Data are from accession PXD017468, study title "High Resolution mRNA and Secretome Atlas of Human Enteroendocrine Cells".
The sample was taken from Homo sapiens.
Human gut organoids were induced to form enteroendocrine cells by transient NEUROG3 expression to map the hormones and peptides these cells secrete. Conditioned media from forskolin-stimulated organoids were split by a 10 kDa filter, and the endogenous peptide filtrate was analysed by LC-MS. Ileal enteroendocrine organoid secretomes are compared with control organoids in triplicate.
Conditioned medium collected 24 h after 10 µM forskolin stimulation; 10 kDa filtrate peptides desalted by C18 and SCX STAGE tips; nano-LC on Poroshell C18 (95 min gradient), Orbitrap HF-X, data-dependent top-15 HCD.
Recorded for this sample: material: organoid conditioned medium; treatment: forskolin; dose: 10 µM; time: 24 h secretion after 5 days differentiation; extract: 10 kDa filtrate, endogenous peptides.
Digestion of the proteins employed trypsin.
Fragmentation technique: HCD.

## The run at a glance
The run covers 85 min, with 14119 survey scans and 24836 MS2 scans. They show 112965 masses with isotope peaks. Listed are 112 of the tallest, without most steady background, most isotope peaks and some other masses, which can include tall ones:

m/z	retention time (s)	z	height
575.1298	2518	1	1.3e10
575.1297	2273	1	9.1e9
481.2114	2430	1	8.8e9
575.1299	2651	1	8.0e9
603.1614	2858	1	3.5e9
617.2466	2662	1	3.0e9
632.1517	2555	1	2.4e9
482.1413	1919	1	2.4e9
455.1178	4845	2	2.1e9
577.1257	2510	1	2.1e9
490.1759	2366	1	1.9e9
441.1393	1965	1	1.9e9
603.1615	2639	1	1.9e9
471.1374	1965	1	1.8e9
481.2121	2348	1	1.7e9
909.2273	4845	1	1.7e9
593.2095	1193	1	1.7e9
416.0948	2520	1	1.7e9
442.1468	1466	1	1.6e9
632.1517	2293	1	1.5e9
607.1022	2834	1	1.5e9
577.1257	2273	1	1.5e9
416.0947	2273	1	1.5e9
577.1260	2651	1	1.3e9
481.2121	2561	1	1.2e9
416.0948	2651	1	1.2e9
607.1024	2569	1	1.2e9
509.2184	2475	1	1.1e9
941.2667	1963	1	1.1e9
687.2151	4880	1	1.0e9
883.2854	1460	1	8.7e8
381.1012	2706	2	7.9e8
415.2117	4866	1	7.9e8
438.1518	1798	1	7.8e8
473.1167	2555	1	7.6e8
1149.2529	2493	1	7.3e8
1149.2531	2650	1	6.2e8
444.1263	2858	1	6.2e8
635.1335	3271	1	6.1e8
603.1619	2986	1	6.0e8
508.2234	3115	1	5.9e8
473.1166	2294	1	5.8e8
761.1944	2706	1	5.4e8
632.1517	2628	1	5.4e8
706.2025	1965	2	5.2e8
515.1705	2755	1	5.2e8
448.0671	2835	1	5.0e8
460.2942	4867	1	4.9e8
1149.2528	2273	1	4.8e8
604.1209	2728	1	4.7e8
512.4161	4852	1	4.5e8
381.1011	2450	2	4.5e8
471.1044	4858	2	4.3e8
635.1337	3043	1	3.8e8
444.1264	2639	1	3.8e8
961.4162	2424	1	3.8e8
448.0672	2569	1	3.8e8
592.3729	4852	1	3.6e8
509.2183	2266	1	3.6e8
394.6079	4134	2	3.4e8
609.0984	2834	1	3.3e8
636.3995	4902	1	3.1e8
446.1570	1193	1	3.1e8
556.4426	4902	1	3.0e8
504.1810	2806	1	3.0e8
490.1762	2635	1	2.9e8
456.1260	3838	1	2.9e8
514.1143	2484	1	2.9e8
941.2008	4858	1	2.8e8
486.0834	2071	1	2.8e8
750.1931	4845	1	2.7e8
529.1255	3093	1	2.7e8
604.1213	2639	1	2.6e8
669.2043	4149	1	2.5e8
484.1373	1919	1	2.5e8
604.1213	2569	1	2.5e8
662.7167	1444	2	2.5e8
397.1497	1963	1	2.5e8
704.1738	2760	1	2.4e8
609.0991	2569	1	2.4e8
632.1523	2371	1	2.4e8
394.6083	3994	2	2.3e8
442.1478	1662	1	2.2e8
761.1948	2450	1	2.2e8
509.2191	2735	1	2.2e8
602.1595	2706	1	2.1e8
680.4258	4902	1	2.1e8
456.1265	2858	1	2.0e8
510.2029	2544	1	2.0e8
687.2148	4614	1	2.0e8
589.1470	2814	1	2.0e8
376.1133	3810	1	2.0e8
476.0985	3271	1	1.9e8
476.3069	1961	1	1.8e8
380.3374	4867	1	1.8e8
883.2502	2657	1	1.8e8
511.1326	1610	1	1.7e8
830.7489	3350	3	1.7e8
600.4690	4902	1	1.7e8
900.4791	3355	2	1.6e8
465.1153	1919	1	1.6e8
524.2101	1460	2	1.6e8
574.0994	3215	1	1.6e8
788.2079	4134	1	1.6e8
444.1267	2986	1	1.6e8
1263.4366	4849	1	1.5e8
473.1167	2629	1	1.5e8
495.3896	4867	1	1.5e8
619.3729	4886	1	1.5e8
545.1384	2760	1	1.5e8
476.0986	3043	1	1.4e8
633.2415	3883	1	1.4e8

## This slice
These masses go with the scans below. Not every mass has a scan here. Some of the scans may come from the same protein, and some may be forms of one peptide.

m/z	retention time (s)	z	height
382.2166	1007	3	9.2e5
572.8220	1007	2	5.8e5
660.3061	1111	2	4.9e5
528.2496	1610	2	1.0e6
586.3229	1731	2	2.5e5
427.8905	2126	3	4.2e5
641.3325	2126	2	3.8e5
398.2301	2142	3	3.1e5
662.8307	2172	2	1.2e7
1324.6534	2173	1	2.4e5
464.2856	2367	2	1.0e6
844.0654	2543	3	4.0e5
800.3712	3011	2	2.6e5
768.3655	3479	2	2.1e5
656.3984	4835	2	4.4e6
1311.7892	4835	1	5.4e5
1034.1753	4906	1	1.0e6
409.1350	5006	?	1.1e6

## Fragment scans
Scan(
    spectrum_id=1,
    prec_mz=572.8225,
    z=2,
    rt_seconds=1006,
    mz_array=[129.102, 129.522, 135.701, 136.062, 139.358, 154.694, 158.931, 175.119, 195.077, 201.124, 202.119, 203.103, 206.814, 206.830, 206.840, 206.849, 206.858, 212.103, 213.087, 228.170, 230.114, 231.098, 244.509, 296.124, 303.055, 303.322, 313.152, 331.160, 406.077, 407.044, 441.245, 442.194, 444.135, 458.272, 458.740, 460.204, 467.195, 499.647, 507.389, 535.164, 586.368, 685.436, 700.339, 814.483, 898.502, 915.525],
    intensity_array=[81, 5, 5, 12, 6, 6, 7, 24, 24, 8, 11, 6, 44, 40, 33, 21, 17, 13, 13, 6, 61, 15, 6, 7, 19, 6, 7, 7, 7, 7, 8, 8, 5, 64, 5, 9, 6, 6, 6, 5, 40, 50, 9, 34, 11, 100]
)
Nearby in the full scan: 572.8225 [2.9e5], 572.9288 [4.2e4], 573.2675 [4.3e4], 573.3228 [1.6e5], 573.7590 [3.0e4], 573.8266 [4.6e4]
Assignments: 175.119 y1 +R; 458.272 y4 +PSV; 586.368 y5 +K; 685.436 y6 +V; 814.483 y7 +E; 915.525 y8 +T; 230.114 b2 +TQ; 331.160 b3 +T; 460.204 b4 +E; 441.245 y4-NH3; 898.502 y8-NH3; 212.103 b2-H2O; 213.087 b2-NH3; 313.152 b3-H2O; 442.194 b4-H2O; 202.119 a2; 203.103 TE-CO internal; 228.170 VK internal; 231.098 TE internal
Possible sequences:
- TQTEVKPSVR	99%

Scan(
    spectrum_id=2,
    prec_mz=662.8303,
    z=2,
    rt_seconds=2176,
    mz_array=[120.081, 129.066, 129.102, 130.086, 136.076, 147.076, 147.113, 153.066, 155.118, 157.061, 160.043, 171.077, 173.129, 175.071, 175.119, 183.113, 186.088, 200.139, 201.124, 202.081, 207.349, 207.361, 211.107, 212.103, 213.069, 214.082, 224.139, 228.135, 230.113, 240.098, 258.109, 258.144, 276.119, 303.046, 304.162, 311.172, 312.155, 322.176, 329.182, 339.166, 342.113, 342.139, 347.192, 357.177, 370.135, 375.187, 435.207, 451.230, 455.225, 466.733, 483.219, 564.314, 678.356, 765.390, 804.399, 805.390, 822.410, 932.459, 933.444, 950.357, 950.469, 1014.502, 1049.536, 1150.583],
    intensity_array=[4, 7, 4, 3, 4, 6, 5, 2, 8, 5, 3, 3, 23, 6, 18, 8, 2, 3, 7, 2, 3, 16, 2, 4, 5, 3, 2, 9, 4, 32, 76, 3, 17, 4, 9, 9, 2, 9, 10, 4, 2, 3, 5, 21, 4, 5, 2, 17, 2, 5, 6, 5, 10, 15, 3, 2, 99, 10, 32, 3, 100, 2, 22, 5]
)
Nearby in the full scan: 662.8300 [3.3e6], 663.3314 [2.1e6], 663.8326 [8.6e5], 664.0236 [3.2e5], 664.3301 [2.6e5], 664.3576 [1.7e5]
Assignments: 175.119 y1 +R; 304.162 y2 +E; 451.230 y3 +F; 564.314 y4 +I; 678.356 y5 +N; 765.390 y6 +S; 822.410 y7 +G; 950.469 y8 +Q; 1049.536 y9 +V; 1150.583 y10 +T; 175.071 b2 +SS; 276.119 b3 +T; 375.187 b4 +V; 804.399 y7-H2O; 805.390 y7-NH3; 932.459 y8-H2O; 933.444 y8-NH3; 466.733 y8-H2O 2+; 157.061 b2-H2O; 258.109 b3-H2O; 357.177 b4-H2O; 147.076 a2; 347.192 a4; 173.129 TV-CO internal; 183.113 TV-H2O internal; 186.088 QG internal; 200.139 VQ-CO internal; 201.124 TV internal; 202.081 SN internal; 228.135 VQ internal; 311.172 TVQ-H2O internal; 329.182 TVQ internal; 120.081 imm(F)
Possible sequences:
- SSTVQGSNIFER	99%

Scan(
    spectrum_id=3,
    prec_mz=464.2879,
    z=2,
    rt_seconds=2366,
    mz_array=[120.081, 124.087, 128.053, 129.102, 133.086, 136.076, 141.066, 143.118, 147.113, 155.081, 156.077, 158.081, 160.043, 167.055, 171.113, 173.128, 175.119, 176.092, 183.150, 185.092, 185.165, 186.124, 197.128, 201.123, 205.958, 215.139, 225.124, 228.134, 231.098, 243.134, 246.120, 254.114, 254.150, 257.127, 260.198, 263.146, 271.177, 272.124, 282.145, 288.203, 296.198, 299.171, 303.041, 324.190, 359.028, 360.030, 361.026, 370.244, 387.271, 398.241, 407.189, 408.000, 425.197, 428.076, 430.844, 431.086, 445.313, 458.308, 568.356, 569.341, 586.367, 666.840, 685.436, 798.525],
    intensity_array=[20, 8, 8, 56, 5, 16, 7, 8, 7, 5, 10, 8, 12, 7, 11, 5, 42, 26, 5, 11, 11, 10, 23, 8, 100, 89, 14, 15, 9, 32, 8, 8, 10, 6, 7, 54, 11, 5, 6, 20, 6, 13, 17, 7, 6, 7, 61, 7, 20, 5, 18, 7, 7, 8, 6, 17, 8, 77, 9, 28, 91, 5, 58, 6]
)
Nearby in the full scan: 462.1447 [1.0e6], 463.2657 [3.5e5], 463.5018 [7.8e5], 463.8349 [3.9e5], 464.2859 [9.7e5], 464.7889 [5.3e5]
Assignments: 175.119 y1 +R; 288.203 y2 +L; 387.271 y3 +V; 458.308 y4 +A; 586.367 y5 +Q; 685.436 y6 +V; 798.525 y7 +L; 243.134 b2 +EL; 271.177 y2-NH3; 370.244 y3-NH3; 569.341 y5-NH3; 225.124 b2-H2O; 324.190 b3-H2O; 215.139 a2; 143.118 AV-CO internal; 171.113 AV internal; 228.134 VQ internal; 299.171 VQA internal; 398.241 VQAV internal
Possible sequences:
- ELVQAVLR	99%

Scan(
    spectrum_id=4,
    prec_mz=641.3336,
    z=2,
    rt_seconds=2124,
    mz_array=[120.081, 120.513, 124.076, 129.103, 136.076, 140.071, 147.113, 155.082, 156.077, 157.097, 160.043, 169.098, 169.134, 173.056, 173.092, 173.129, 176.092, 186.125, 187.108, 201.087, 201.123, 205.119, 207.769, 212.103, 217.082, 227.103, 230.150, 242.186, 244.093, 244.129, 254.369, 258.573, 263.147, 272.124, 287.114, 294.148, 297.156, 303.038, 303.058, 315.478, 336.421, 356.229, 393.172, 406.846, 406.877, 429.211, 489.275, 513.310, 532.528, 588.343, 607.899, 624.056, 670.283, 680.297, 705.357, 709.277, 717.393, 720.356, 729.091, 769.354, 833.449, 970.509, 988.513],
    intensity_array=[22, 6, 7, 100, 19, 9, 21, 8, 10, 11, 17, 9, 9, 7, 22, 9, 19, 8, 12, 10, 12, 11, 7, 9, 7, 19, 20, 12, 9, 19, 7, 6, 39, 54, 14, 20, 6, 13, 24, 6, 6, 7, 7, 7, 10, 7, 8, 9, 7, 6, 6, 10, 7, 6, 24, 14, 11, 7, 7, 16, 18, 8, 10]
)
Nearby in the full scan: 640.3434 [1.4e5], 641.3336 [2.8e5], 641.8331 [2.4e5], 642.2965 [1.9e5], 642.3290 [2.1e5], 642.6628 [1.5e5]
Assignments: 147.113 y1 +K; 294.148 y2 +M(+15.99); 670.283 y5 +FND; 769.354 y6 +V; 173.056 b2 +DG; 272.124 b3 +V; 988.513 b9; 129.103 y1-H2O; 230.150 y2-CH4SO; 705.357 y6-CH4SO; 833.449 y7-CH4SO; 970.509 b9-H2O; 244.129 a3; 120.081 imm(F)
Possible sequences:
- DGVIKVFNDM(+15.99)K	99%

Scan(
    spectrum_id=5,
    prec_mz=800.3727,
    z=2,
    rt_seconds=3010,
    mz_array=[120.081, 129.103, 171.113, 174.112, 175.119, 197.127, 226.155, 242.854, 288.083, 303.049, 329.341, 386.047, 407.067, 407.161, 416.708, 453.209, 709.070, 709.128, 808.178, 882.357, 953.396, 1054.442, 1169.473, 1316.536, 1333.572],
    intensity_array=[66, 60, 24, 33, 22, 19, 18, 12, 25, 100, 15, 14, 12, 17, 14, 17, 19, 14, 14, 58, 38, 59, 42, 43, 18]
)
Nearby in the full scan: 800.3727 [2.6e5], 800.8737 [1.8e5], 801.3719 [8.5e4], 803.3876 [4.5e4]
Assignments: 175.119 y1 +R; 453.209 y3 +YD; 882.357 y7; 953.396 y8 +A; 1054.442 y9 +T; 1169.473 y10 +D; 1316.536 y11 +F; 171.113 b2 +LG; 120.081 imm(F)
Possible sequences:
- LGLFDTAGQEDYDR	99%

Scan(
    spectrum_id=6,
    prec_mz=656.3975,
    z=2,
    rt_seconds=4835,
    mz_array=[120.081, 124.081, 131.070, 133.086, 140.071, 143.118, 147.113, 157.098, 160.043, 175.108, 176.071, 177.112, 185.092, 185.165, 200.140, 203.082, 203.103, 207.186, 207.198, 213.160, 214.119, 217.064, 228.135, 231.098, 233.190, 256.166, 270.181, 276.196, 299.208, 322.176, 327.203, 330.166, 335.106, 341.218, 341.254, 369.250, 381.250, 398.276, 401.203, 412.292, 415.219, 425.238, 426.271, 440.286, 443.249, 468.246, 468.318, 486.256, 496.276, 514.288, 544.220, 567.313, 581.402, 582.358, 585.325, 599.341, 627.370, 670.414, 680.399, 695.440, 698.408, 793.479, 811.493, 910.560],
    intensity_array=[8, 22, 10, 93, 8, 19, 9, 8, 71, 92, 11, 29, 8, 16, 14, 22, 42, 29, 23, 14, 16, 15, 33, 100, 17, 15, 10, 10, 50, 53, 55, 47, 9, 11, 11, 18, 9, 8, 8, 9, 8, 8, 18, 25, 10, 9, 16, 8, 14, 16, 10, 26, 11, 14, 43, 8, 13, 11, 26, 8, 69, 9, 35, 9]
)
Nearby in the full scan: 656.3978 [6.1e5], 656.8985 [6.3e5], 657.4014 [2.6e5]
Assignments: 175.108 y2 +VG; 231.098 b2 +TE; 330.166 b3 +V; 443.249 b4 +L; 514.288 b5 +A; 585.325 b6 +A; 698.408 b7 +L; 811.493 b8 +I; 910.560 b9 +V; 157.098 y2-H2O; 270.181 y3-H2O; 327.203 y4-H2O; 425.238 b4-H2O; 496.276 b5-H2O; 567.313 b6-H2O; 680.399 b7-H2O; 793.479 b8-H2O; 203.103 a2; 670.414 a7; 214.119 VGG internal; 228.135 GGI internal; 256.166 LAA internal; 369.250 LAAL internal
Possible sequences:
- TEVLAALIVGGIVG	99%

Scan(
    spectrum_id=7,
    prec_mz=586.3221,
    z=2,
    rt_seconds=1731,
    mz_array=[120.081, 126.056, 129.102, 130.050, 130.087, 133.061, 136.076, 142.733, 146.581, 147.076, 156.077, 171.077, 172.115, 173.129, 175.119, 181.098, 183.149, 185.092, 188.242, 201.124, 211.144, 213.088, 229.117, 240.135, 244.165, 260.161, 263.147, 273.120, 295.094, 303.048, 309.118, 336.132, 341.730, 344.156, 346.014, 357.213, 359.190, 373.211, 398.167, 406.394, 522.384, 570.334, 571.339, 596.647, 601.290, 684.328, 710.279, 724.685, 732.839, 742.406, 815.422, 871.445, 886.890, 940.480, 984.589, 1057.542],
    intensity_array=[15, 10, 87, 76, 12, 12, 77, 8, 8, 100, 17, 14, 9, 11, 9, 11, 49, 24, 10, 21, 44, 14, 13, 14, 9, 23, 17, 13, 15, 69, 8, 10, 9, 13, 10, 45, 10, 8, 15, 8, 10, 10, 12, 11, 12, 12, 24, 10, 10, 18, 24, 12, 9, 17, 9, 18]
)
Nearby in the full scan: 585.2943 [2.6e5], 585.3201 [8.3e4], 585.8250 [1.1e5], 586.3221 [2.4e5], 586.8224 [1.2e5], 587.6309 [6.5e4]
Assignments: 147.076 y1 +Q; 260.161 y2 +L; 357.213 y3 +P; 571.339 y5 +TI; 273.120 b3 +SGQ; 344.156 b4 +A; 601.290 b6 +KE; 815.422 b8 +TI; 130.050 y1-NH3; 684.328 b7-H2O; 359.190 KET internal
Possible sequences:
- SGQAKETIPLQ	99%

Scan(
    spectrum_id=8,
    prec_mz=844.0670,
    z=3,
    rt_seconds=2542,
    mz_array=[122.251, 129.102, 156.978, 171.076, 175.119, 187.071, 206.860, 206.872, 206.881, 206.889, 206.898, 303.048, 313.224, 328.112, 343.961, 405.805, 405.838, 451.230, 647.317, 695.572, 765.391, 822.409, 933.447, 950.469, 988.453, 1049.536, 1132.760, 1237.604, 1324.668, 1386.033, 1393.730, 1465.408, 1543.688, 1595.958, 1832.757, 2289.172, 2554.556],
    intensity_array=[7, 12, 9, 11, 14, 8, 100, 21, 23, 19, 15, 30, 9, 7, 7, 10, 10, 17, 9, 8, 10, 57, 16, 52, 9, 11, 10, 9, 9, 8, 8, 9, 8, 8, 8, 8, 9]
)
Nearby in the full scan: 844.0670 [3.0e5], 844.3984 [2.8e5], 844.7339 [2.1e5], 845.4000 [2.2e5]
Compared with scan 2, the neutral mass is about 1205.53 Da heavier. Shared peaks include scan 2's y1, y3, y6, y7, y8 and y9.
Assignments: 175.119 y1 +R; 451.230 y3 +FE; 765.391 y6 +SNI; 822.409 y7 +G; 950.469 y8 +Q; 1049.536 y9 +V; 1237.604 y11 +ST; 1324.668 y12 +S; 988.453 b9; 933.447 y8-NH3; 328.112 b3-H2O
Possible sequences:
- ESEDVSNKVSMSSTVQGSNIFER	90%

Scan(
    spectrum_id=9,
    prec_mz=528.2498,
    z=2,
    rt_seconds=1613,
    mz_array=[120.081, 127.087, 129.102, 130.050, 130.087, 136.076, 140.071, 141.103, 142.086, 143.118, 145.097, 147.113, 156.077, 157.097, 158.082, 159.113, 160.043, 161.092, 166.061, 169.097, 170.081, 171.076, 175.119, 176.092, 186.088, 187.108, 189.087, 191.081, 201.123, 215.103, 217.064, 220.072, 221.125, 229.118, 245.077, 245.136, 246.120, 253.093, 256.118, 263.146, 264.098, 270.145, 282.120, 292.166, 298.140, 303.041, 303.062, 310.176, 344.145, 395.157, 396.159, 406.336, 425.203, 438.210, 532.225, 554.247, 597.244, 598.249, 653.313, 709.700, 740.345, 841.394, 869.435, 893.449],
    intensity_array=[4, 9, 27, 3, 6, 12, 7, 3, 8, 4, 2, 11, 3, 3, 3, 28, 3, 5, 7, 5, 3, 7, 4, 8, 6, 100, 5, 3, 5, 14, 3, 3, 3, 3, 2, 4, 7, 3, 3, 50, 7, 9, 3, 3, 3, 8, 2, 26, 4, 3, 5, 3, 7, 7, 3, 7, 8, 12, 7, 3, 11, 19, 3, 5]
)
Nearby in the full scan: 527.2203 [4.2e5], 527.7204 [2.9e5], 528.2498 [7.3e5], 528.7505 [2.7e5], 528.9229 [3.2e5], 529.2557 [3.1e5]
Assignments: 147.113 y1 +K; 310.176 y2 +Y; 425.203 y3 +D; 554.247 y4 +E; 653.313 y5 +V; 740.345 y6 +S; 841.394 y7 +T; 215.103 b2 +DV; 129.102 y1-H2O; 130.087 y1-NH3; 292.166 y2-H2O; 298.140 b3-H2O; 187.108 a2; 161.092 TS-CO internal; 171.076 TS-H2O internal; 189.087 TS internal; 201.123 VT internal; 229.118 VE internal; 245.077 ED internal; 344.145 VED internal; 136.076 imm(Y)
Possible sequences:
- DVTSVEDYK	99%

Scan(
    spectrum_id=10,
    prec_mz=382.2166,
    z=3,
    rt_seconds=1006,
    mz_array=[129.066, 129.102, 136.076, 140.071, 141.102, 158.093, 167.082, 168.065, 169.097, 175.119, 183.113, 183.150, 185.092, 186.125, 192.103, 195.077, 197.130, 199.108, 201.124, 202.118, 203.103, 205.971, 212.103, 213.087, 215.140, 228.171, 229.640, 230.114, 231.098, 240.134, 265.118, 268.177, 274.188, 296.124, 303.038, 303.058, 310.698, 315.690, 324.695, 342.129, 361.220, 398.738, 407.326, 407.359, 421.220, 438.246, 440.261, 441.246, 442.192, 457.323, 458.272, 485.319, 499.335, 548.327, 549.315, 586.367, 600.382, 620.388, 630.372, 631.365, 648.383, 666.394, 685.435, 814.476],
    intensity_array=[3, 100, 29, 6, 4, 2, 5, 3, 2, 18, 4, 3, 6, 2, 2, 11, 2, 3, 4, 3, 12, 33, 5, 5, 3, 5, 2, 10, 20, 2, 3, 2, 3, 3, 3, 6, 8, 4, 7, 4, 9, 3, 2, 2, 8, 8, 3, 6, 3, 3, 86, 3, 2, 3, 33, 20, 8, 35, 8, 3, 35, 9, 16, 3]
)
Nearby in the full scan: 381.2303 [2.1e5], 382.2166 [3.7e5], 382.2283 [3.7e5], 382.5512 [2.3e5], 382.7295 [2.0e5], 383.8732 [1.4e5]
Same neutral mass as scan 1, at another charge and at about the same time. Shared peaks include that scan's b2, y1, y4, y5, y6 and y7.
Assignments: 175.119 y1 +R; 274.188 y2 +V; 361.220 y3 +S; 458.272 y4 +P; 229.640 y4 2+; 586.367 y5 +K; 685.435 y6 +V; 814.476 y7 +E; 230.114 b2 +TQ; 158.093 y1-NH3; 440.261 y4-H2O; 441.246 y4-NH3; 398.738 y7-H2O 2+; 212.103 b2-H2O; 213.087 b2-NH3; 442.192 b4-H2O; 202.118 a2
Possible sequences:
- TQTEVKPSVR	99%

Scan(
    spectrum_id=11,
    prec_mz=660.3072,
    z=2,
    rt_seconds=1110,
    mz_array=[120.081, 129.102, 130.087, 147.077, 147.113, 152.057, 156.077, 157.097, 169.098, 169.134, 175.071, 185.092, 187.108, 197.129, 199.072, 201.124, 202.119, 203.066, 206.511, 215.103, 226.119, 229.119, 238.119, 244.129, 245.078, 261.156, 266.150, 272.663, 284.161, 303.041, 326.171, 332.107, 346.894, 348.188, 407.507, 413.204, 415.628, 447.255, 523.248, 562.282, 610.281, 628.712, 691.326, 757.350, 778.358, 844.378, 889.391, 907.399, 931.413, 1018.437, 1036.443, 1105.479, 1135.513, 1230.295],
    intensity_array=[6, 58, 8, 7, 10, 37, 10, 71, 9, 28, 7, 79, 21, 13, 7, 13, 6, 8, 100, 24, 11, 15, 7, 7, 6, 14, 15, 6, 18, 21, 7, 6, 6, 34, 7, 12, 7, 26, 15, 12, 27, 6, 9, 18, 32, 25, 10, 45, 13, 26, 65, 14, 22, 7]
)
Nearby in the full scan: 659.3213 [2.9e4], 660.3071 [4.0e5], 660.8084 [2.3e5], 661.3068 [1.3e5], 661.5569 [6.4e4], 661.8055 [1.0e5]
Assignments: 147.113 y1 +K; 261.156 y2 +N; 348.188 y3 +S; 447.255 y4 +V; 562.282 y5 +D; 691.326 y6 +E; 778.358 y7 +S; 907.399 y8 +E; 1036.443 y9 +E; 1135.513 y10 +V; 185.092 b2 +SP; 284.161 b3 +V; 413.204 b4 +E; 129.102 y1-H2O; 130.087 y1-NH3; 244.129 y2-NH3; 889.391 y8-H2O; 1018.437 y9-H2O; 266.150 b3-H2O; 157.097 a2; 169.098 VS-H2O internal; 169.134 PV-CO internal; 187.108 VS internal; 197.129 PV internal; 201.124 VE-CO internal; 215.103 DV internal; 229.119 VE internal; 245.078 ED internal; 326.171 PVE internal; 332.107 SED internal
Possible sequences:
- SPVEESEDVSNK	99%

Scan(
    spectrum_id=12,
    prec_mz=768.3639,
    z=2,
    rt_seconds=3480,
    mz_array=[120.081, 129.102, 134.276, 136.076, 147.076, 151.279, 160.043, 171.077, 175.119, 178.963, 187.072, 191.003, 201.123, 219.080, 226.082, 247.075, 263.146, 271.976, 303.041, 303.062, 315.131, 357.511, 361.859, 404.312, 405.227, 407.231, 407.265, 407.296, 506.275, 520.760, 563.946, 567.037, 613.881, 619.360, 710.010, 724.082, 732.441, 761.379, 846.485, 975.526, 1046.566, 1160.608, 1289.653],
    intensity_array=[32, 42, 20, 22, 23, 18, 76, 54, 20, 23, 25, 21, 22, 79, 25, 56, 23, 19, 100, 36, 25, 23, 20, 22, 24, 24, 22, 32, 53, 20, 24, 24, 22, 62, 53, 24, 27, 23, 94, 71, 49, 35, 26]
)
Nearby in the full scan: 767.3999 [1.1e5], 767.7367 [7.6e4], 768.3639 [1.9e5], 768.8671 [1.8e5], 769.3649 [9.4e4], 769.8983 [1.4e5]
Assignments: 175.119 y1 +R; 405.227 y3 +VM; 506.275 y4 +T; 619.360 y5 +L; 732.441 y6 +I; 846.485 y7 +N; 975.526 y8 +E; 1046.566 y9 +A; 1160.608 y10 +N; 1289.653 y11 +E; 247.075 b2 +DM; 219.080 a2; 315.131 ENA internal
Possible sequences:
- DMENAENILTVMR	99%

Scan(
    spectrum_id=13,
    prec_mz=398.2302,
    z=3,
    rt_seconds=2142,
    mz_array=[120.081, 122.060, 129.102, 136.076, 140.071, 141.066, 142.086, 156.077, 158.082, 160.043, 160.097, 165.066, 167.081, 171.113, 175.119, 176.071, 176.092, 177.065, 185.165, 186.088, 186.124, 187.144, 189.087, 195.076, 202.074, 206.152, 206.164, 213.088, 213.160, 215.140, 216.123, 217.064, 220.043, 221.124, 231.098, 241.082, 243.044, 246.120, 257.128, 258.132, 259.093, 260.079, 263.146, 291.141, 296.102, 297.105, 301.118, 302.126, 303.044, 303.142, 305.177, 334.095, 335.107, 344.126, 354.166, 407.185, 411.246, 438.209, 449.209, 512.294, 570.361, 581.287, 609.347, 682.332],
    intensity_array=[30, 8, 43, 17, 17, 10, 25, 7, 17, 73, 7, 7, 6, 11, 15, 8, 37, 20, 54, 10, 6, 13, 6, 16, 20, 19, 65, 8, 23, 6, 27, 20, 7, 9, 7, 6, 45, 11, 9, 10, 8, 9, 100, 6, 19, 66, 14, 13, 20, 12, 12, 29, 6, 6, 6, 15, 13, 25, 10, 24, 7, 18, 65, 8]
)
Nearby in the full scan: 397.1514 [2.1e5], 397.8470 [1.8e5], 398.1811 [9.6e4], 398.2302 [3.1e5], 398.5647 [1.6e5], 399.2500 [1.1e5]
Assignments: 175.119 y1 +R; 411.246 y3 +HV; 512.294 y4 +T; 609.347 y5 +P; 305.177 y5 2+; 259.093 b2 +EE; 241.082 b2-H2O; 354.166 b3-H2O; 231.098 a2
Possible sequences:
- EELVIPTHVR	80%

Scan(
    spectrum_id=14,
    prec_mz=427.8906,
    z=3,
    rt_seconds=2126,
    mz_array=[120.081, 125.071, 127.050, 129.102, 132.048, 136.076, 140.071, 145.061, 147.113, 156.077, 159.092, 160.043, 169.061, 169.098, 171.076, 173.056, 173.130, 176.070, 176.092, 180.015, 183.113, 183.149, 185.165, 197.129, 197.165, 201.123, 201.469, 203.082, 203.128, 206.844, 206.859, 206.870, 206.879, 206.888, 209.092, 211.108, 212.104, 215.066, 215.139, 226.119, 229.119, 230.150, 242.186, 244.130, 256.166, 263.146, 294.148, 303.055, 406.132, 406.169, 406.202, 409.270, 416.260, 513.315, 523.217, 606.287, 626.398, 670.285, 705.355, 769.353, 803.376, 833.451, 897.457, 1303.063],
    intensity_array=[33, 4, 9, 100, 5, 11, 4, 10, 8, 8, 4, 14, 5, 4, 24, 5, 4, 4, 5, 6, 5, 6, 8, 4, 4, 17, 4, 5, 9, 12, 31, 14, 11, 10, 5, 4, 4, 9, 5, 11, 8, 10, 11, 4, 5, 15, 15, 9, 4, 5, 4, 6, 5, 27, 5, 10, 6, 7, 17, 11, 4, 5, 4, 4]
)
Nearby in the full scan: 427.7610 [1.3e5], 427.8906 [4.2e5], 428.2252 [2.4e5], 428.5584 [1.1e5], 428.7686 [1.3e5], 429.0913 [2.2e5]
Same neutral mass as scan 4, in a different charge state and at about the same time. The peaks in common include scan 4's b2, y1, y2, y5 and y6.
Assignments: 147.113 y1 +K; 294.148 y2 +M(+15.99); 523.217 y4 +ND; 670.285 y5 +F; 769.353 y6 +V; 897.457 y7 +K; 173.056 b2 +DG; 129.102 y1-H2O; 230.150 y2-CH4SO; 606.287 y5-CH4SO; 705.355 y6-CH4SO; 833.451 y7-CH4SO; 145.061 a2; 244.130 a3; 120.081 imm(F)
Possible sequences:
- DGVIKVFNDM(+15.99)K	95%

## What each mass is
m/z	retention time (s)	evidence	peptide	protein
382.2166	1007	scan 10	TQTEVKPSVR	LIPG
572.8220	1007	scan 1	TQTEVKPSVR	LIPG
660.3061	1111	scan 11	SPVEESEDVSNK	SDC4
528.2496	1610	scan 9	DVTSVEDYK	CCT5
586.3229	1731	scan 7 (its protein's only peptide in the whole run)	SGQAKETIPLQ	PPT1 (rests on one peptide)
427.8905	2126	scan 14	DGVIKVFNDM(+15.99)K	CFL1
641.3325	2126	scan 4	DGVIKVFNDM(+15.99)K	CFL1
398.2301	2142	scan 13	EELVIPTHVR (uncertain)	LEFTY1, if the peptide is right
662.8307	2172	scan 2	SSTVQGSNIFER	SDC4
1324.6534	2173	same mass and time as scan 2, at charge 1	SSTVQGSNIFER	SDC4
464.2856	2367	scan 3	ELVQAVLR	LEFTY1 (or a close relative)
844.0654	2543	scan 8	ESEDVSNKVSMSSTVQGSNIFER	SDC4
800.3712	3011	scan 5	LGLFDTAGQEDYDR	CDC42
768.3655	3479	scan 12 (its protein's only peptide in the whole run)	DMENAENILTVMR	LRPPRC (rests on one peptide)
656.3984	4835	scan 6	TEVLAALIVGGIVG	SDC4
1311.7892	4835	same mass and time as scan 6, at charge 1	TEVLAALIVGGIVG	SDC4
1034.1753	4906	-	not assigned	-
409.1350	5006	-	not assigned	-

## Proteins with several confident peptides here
- Scans 2, 6, 8 and 11: 4 peptides of Syndecan-4 (SDC4, P31431). These scans cover residues 117-157 of its 198 residues.